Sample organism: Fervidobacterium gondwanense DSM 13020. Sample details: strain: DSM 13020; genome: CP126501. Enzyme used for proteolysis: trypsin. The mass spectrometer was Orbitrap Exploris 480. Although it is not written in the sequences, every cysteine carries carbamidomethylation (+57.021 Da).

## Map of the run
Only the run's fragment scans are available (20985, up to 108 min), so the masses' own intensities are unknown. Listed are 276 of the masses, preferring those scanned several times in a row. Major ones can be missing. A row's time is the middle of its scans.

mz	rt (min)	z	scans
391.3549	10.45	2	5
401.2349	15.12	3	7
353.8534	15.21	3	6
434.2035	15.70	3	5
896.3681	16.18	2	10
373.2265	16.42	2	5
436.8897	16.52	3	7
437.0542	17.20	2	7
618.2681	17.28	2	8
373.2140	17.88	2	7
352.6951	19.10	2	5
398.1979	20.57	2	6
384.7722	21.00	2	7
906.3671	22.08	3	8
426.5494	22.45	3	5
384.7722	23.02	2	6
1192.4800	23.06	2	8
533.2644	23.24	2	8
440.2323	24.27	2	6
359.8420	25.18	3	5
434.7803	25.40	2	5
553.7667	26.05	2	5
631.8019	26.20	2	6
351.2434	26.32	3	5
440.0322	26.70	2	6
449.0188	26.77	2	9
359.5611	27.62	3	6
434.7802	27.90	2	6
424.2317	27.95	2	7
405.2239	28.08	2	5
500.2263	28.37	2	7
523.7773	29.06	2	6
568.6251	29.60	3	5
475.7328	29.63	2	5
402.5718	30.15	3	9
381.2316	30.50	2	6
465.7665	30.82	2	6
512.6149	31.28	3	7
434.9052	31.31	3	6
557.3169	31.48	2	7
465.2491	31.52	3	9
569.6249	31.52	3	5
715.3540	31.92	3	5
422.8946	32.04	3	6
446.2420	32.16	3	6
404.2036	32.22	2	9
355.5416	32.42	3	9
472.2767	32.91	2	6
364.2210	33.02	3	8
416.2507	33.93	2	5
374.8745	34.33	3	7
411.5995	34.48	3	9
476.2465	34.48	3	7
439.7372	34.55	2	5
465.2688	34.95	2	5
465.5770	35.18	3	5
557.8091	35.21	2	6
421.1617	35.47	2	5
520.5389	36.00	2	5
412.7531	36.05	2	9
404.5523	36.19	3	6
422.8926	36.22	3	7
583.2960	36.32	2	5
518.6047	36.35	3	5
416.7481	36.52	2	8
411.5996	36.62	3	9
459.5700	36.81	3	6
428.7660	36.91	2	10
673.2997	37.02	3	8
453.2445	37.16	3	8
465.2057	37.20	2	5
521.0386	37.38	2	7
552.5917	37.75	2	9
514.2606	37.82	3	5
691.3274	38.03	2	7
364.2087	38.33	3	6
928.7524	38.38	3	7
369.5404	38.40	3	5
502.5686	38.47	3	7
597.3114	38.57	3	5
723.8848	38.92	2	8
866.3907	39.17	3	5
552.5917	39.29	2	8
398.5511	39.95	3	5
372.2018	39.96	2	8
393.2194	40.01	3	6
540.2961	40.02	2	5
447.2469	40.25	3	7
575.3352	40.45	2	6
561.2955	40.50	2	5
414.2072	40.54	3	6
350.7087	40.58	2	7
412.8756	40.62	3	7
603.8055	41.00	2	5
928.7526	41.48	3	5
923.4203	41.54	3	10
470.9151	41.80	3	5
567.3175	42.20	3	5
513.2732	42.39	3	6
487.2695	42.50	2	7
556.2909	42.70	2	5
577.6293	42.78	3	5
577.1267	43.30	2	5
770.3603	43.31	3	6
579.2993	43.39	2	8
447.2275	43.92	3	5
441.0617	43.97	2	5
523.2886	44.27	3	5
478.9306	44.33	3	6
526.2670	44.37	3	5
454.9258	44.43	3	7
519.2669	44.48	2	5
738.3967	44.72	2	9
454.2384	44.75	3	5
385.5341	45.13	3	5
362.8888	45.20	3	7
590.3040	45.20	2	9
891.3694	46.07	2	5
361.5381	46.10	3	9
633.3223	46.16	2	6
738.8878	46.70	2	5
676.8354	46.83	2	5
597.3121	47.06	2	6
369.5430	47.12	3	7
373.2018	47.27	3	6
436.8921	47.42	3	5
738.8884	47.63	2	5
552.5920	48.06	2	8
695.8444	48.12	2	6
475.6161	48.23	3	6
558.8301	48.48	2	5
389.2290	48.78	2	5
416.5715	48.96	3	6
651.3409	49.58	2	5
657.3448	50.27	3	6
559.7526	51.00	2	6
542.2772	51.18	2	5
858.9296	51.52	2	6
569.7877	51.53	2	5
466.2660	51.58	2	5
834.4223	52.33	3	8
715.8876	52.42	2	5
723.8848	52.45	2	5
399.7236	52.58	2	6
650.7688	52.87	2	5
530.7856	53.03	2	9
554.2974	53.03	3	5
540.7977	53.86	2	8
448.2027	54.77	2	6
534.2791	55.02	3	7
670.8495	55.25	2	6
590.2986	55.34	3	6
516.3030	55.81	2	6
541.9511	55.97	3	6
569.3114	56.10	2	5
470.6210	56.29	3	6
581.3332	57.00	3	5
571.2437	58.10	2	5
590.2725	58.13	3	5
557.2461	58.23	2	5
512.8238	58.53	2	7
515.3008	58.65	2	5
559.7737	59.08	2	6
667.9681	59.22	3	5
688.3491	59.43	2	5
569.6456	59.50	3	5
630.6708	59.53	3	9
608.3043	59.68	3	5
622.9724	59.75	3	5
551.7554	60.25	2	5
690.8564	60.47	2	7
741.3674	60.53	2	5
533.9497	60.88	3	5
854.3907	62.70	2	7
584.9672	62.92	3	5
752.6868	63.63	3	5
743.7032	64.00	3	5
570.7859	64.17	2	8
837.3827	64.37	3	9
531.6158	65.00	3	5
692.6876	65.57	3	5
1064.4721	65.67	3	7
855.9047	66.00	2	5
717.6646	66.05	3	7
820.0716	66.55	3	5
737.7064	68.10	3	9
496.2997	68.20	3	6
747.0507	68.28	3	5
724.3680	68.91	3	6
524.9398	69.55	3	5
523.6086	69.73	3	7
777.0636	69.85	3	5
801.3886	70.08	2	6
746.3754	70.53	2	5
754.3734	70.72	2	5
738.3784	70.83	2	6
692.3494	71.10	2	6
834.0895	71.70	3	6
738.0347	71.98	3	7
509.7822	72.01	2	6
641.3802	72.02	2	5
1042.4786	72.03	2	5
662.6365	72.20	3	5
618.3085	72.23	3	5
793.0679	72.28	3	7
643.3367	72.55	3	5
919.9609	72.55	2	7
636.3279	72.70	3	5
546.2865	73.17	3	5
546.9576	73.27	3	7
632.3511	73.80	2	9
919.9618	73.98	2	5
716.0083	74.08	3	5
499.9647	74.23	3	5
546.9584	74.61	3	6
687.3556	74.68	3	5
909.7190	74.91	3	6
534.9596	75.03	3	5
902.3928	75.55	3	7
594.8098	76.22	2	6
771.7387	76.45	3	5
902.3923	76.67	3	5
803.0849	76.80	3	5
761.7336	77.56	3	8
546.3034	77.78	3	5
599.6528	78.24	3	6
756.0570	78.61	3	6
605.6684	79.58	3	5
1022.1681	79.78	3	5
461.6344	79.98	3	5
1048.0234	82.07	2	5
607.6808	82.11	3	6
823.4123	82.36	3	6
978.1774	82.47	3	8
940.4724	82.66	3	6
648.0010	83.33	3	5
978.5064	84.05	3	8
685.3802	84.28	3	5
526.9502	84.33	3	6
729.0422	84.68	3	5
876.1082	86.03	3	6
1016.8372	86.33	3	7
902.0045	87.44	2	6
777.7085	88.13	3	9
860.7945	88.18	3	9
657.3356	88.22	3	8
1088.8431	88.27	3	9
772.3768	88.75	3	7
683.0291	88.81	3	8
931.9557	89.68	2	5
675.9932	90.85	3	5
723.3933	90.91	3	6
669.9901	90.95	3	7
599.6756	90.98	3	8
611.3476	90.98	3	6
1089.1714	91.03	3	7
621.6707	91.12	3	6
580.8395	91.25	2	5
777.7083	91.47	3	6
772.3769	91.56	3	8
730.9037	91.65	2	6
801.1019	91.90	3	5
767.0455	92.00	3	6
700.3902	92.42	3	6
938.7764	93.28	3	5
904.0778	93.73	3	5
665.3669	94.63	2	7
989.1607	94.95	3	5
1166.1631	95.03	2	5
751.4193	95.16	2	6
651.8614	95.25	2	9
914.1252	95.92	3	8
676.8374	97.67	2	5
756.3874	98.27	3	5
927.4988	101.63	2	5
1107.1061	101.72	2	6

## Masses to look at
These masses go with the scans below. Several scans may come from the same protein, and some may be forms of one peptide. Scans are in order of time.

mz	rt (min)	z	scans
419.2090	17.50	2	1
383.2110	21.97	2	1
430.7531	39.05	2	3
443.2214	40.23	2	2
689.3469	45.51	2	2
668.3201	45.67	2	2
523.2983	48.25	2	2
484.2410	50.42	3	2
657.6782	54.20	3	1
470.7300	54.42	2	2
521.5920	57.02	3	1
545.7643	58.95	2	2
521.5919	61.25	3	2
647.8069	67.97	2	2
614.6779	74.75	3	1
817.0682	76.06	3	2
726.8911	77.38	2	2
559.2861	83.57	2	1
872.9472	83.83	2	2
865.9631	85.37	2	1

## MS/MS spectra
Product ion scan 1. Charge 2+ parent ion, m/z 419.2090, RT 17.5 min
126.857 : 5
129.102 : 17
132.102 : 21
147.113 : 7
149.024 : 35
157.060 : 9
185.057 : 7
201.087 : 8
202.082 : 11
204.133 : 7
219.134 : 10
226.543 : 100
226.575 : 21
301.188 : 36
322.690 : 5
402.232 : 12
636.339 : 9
Peptide call: SNSFTPGK - 0.99
Matched peaks: {"y1+": 147.113, "y2+": 204.133, "y3+": 301.188, "y4+": 402.232, "y6+": 636.339, "b2+": 202.082, "y1-H2O+": 129.102, "b2-NH3+": 185.057}

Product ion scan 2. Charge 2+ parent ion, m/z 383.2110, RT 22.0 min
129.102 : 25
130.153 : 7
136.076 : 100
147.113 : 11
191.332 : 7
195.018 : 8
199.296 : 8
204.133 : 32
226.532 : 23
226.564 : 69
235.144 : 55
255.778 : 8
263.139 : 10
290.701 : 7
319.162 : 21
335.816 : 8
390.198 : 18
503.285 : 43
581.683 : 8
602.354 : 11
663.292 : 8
Peptide call: YVIADGK - 0.99
Matched peaks: {"y1+": 147.113, "y2+": 204.133, "y3+": 319.162, "y4+": 390.198, "y5+": 503.285, "y6+": 602.354, "b2+": 263.139, "y1-H2O+": 129.102, "a2+": 235.144, "imm Y": 136.076}

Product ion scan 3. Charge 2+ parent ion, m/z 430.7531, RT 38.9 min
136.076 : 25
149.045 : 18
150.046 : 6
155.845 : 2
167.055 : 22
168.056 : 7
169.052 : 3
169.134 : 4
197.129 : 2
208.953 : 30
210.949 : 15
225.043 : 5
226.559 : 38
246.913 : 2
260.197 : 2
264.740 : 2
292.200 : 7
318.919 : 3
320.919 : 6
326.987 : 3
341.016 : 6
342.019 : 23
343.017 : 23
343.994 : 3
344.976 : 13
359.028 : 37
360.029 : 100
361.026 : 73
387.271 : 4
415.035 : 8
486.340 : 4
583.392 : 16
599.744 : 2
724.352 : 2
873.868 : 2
Peptide call: GGYPVIVR - 0.90
Matched peaks: {"y3+": 387.271, "y4+": 486.340, "y5+": 583.392, "y5++": 292.200, "imm Y": 136.076}

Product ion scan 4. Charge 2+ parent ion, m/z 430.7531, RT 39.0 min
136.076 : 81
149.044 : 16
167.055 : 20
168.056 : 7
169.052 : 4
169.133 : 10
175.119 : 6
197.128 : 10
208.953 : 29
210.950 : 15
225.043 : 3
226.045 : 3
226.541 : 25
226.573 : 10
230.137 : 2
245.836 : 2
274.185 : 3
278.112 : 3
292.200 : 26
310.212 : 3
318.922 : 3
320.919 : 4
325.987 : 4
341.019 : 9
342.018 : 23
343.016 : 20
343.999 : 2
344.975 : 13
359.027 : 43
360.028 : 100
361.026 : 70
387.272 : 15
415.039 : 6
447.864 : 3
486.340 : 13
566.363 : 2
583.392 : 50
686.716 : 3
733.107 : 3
Same precursor as scan 3 and at about the same time. Recurring here: scan 3's y3+, y4+, y5+ and y5++.
Peptide call: GGYPVIVR - 0.99
Matched peaks: {"y1+": 175.119, "y2+": 274.185, "y3+": 387.272, "y4+": 486.340, "y5+": 583.392, "y5++": 292.200, "b3+": 278.112, "y5-NH3+": 566.363, "internal PVI": 310.212, "imm Y": 136.076}

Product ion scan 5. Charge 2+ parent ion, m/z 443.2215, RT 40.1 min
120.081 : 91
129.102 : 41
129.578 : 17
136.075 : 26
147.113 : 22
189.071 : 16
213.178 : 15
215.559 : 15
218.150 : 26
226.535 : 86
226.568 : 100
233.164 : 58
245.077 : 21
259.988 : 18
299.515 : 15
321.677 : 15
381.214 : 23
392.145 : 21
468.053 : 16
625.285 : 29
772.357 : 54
Peptide call: LFDEYAK - 0.90
Matched peaks: {"y1+": 147.113, "y2+": 218.150, "y3+": 381.214, "y5+": 625.285, "y6+": 772.357, "y1-H2O+": 129.102, "a2+": 233.164, "internal DE": 245.077, "internal FDE": 392.145, "imm F": 120.081, "imm Y": 136.075}

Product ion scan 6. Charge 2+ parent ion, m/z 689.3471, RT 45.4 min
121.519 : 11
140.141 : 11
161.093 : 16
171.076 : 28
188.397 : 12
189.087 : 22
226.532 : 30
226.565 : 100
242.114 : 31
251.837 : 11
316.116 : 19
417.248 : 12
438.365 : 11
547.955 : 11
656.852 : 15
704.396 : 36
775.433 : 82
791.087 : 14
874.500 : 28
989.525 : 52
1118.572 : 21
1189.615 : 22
Peptide call: STAEDVATVSEIR - 0.99
Matched peaks: {"y3+": 417.248, "y6+": 704.396, "y7+": 775.433, "y8+": 874.500, "y9+": 989.525, "y10+": 1118.572, "y11+": 1189.615, "b2+": 189.087, "b2-H2O+": 171.076, "b3-H2O+": 242.114, "a2+": 161.093, "internal AED": 316.116}

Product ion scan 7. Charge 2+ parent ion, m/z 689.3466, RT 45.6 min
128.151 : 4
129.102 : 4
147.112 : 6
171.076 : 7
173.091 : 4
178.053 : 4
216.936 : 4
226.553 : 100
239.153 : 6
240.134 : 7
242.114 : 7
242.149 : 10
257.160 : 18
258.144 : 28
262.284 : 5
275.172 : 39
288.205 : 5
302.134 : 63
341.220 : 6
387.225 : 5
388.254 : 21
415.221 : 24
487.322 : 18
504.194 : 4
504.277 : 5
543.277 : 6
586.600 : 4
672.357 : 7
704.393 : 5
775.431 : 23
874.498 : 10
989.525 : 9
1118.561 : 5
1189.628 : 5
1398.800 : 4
Same precursor as scan 6 and at about the same time. Recurring here: that scan's y6+, y7+, y8+, y9+ and y10+.
Peptide call: STAEDVATVSEIR - 0.99
Matched peaks: {"y2+": 288.205, "y4+": 504.277, "y6+": 704.393, "y7+": 775.431, "y8+": 874.498, "y9+": 989.525, "y10+": 1118.561, "b5+": 504.194, "b2-H2O+": 171.076, "b3-H2O+": 242.114}

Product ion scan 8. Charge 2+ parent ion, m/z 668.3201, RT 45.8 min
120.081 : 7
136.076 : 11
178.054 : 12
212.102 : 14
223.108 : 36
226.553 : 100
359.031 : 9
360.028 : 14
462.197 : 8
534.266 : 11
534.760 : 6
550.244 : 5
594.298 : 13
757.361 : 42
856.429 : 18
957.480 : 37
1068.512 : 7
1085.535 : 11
Peptide call: SYQTVYTNGFR - 0.99
Matched peaks: {"y5+": 594.298, "y6+": 757.361, "y7+": 856.429, "y8+": 957.480, "y9+": 1085.535, "y9-NH3+": 1068.512, "y9-H2O++": 534.266, "y9-NH3++": 534.760, "b4-H2O+": 462.197, "a2+": 223.108, "imm F": 120.081, "imm Y": 136.076}

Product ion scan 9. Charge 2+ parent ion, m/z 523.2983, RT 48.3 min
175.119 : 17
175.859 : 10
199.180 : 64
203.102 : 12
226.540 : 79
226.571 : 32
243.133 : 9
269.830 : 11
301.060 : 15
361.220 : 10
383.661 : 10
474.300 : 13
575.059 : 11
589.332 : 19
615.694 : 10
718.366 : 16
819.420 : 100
Peptide call: LITEDIVSR - 0.99
Matched peaks: {"y1+": 175.119, "y3+": 361.220, "y4+": 474.300, "y5+": 589.332, "y6+": 718.366, "y7+": 819.420, "a2+": 199.180}

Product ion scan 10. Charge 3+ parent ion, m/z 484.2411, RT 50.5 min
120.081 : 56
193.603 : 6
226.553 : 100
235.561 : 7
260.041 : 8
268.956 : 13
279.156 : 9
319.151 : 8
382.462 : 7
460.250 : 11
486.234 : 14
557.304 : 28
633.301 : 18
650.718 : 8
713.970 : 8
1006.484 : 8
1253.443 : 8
Peptide call: RDDVFFNPGVER - 0.90
Matched peaks: {"y4+": 460.250, "y5+": 557.304, "y5++": 279.156, "b4+": 486.234, "b5+": 633.301, "y3-NH3++": 193.603, "imm F": 120.081}

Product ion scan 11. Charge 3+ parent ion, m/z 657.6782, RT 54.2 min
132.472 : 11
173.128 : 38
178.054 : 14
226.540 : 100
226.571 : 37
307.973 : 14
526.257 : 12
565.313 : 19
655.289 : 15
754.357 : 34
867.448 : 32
Peptide call: TVVGHAPNTNLLVEYSEK - 0.90
Matched peaks: {"y4+": 526.257, "y5+": 655.289, "y6+": 754.357, "y7+": 867.448, "b6+": 565.313, "a2+": 173.128}

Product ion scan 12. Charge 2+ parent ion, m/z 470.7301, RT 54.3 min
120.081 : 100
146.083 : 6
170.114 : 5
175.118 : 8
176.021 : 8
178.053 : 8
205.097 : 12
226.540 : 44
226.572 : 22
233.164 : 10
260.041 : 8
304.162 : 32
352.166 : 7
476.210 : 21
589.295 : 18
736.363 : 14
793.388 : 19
Peptide call: FGFIGDER - 0.99
Matched peaks: {"y1+": 175.118, "y2+": 304.162, "y4+": 476.210, "y5+": 589.295, "y6+": 736.363, "y7+": 793.388, "b2+": 205.097, "b3+": 352.166, "imm F": 120.081}

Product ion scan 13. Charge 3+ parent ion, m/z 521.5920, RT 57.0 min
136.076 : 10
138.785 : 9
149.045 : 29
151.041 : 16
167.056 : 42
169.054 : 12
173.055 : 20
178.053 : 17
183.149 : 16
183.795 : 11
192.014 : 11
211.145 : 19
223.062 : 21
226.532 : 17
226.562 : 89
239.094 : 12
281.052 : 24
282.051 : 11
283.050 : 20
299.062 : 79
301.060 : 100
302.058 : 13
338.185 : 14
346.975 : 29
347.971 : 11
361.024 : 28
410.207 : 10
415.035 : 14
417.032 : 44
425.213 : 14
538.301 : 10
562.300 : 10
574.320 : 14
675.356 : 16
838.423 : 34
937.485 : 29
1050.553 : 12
Peptide call: N(deam)GENPLVYHIYSR - 0.85
Matched peaks: {"y3+": 425.213, "y4+": 538.301, "y5+": 675.356, "y5++": 338.185, "y6+": 838.423, "y7+": 937.485, "y8+": 1050.553, "y9++": 574.320, "b2+": 173.055, "imm Y": 136.076}

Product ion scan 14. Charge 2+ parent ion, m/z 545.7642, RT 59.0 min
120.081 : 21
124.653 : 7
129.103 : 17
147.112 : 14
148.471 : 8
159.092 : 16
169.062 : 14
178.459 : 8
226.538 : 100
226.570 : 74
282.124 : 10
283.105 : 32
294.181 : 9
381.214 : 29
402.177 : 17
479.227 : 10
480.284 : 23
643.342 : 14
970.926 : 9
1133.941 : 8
Peptide call: EGNFYVSFK - 0.99
Matched peaks: {"y1+": 147.112, "y2+": 294.181, "y3+": 381.214, "y4+": 480.284, "y5+": 643.342, "y1-H2O+": 129.103, "b2-H2O+": 169.062, "b3-H2O+": 283.105, "imm F": 120.081}

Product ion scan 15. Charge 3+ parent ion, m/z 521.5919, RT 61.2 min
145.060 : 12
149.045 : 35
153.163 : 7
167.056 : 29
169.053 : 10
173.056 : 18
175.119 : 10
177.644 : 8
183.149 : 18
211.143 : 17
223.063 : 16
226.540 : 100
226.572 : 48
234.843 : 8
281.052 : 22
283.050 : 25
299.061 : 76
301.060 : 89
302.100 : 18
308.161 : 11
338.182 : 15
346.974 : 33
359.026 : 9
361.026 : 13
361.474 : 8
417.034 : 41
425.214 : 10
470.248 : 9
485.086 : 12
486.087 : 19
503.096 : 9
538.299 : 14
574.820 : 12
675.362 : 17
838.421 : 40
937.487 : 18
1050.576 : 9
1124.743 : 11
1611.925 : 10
Same precursor as scan 13, but 4 min later. Recurring here: scan 13's b2+, y3+, y4+, y5+, y5++, y6+, y7+ and y8+.
Peptide call: N(deam)GENPLVYHIYSR - 0.90
Matched peaks: {"y1+": 175.119, "y3+": 425.214, "y4+": 538.299, "y5+": 675.362, "y5++": 338.182, "y6+": 838.421, "y7+": 937.487, "y8+": 1050.576, "b2+": 173.056, "b3+": 302.100, "a2+": 145.060}

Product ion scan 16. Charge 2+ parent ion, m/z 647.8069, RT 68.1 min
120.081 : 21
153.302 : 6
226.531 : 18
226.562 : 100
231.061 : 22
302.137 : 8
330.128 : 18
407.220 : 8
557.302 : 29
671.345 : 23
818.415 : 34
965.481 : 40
Peptide call: DDVFFNPGVER - 0.99
Matched peaks: {"y5+": 557.302, "y6+": 671.345, "y7+": 818.415, "y8+": 965.481, "b2+": 231.061, "b3+": 330.128, "a3+": 302.137, "imm F": 120.081}

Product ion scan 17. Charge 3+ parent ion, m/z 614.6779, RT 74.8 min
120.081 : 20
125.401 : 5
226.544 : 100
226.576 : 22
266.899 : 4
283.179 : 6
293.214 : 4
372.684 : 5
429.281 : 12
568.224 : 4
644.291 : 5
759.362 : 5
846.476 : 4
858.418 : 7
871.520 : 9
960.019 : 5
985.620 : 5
Peptide call: VPCAFSPVITVLEPGKK - 0.90
Matched peaks: {"y4+": 429.281, "y8+": 871.520, "b7+": 759.362, "b8+": 858.418, "b6-H2O+": 644.291, "internal PGK": 283.179, "imm F": 120.081}

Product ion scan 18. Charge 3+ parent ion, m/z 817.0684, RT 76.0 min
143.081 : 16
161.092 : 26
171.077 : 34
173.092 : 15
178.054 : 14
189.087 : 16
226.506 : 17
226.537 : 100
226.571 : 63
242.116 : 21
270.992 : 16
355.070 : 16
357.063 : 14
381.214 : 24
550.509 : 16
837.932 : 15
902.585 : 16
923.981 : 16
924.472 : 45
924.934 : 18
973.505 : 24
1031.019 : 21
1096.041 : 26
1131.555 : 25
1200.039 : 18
Peptide call: STAEDVATVSEIREGNFYVSFK - 0.90
Matched peaks: {"y3+": 381.214, "y14++": 837.932, "y16++": 923.981, "y17++": 973.505, "y18++": 1031.019, "b2+": 189.087, "b2-H2O+": 171.077, "b3-H2O+": 242.116, "a2+": 161.092}

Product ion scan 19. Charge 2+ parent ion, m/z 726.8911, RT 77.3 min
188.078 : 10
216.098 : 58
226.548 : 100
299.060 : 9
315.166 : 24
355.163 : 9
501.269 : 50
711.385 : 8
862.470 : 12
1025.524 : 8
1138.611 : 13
Peptide call: TNVLYFTLPQEK - 0.90
Matched peaks: {"y4+": 501.269, "y7+": 862.470, "y8+": 1025.524, "y9+": 1138.611, "b2+": 216.098, "b3+": 315.166, "internal PQE": 355.163}

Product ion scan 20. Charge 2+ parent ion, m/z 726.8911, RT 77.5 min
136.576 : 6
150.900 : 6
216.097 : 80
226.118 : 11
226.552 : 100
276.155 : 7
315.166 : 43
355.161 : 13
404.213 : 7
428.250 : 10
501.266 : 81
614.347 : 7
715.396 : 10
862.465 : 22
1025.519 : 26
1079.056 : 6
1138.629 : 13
Same precursor as scan 19 and at about the same time. Recurring here: that scan's b2+, b3+, y4+, y7+ and y8+.
Peptide call: TNVLYFTLPQEK - 0.99
Matched peaks: {"y2+": 276.155, "y3+": 404.213, "y4+": 501.266, "y5+": 614.347, "y6+": 715.396, "y7+": 862.465, "y8+": 1025.519, "b2+": 216.097, "b3+": 315.166, "b4+": 428.250, "internal PQ": 226.118, "internal PQE": 355.161}

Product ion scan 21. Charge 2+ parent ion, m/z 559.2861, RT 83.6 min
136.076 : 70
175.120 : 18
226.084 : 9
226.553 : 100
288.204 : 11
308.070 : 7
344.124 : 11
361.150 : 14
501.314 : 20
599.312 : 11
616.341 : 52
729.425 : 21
Peptide call: (pyro)-QNYLDNVLR - 0.99
Matched peaks: {"y1+": 175.120, "y2+": 288.204, "y4+": 501.314, "y5+": 616.341, "y6+": 729.425, "b2+": 226.084, "y5-NH3+": 599.312, "a3+": 361.150, "imm Y": 136.076}

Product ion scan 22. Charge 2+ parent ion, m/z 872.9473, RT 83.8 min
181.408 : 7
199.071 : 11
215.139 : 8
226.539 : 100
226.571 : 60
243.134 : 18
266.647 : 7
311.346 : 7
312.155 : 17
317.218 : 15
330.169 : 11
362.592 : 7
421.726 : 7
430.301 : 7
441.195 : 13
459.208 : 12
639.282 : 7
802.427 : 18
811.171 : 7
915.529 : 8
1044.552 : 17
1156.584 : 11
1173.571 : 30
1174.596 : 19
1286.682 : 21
Peptide call: ESLEIEEINEEIGLK - 0.99
Matched peaks: {"y3+": 317.218, "y4+": 430.301, "y7+": 802.427, "y9+": 1044.552, "y11+": 1286.682, "b3+": 330.169, "b4+": 459.208, "y10-NH3+": 1156.584, "b2-H2O+": 199.071, "b3-H2O+": 312.155, "b4-H2O+": 441.195}

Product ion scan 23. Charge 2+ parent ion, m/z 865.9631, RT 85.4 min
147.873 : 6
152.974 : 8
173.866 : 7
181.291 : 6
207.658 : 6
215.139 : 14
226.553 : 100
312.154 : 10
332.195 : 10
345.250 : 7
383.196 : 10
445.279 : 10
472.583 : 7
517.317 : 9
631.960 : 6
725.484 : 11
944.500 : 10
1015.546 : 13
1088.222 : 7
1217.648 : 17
Peptide call: EISALTTAGELEALANK - 0.90
Matched peaks: {"y3+": 332.195, "y4+": 445.279, "y10+": 1015.546, "y12+": 1217.648, "b3-H2O+": 312.154, "b4-H2O+": 383.196, "a2+": 215.139}

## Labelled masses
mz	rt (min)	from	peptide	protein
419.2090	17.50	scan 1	SNSFTPGK	Cellobiose phosphorylase (A0A1M7S434)
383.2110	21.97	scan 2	YVIADGK	Cellobiose phosphorylase (A0A1M7S434)
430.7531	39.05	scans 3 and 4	GGYPVIVR	Cellobiose phosphorylase (A0A1M7S434)
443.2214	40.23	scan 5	LFDEYAK	Cellobiose phosphorylase (A0A1M7S434)
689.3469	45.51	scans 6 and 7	STAEDVATVSEIR	Cellobiose phosphorylase (A0A1M7S434)
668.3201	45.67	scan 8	SYQTVYTNGFR	Cellobiose phosphorylase (A0A1M7S434)
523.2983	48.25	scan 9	LITEDIVSR	Cellobiose phosphorylase (A0A1M7S434)
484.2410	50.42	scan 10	RDDVFFNPGVER	Cellobiose phosphorylase (A0A1M7S434)
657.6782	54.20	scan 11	TVVGHAPNTNLLVEYSEK	Cellobiose phosphorylase (A0A1M7S434)
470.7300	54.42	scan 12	FGFIGDER	Cellobiose phosphorylase (A0A1M7S434)
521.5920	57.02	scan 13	N(deam)GENPLVYHIYSR	Cellobiose phosphorylase (A0A1M7S434)
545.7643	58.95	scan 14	EGNFYVSFK	Cellobiose phosphorylase (A0A1M7S434)
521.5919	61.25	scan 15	N(deam)GENPLVYHIYSR	Cellobiose phosphorylase (A0A1M7S434)
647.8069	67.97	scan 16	DDVFFNPGVER	Cellobiose phosphorylase (A0A1M7S434)
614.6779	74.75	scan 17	VPCAFSPVITVLEPGKK	Cellobiose phosphorylase (A0A1M7S434)
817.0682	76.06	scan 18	STAEDVATVSEIREGNFYVSFK	Cellobiose phosphorylase (A0A1M7S434)
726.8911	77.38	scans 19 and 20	TNVLYFTLPQEK	Cellobiose phosphorylase (A0A1M7S434)
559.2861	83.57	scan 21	(pyro)-QNYLDNVLR	Cellobiose phosphorylase (A0A1M7S434)
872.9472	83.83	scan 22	ESLEIEEINEEIGLK	Cellobiose phosphorylase (A0A1M7S434)
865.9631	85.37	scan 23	EISALTTAGELEALANK	Cellobiose phosphorylase (A0A1M7S434)

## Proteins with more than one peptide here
- Scans 1, 2, 3, 4, 5, 6, 7, 8, 9, 10, 11, 12, 13, 14, 15, 16, 17, 18, 19, 20, 21, 22 and 23: 19 peptides of Cellobiose phosphorylase (SAMN02745226_00450, A0A1M7S434). These scans cover residues 70-80, 111-137, 203-224, 274-290, 295-312, 328-336, 345-381, 415-426, 482-489, 577-583 and 744-768 of its 1069 residues.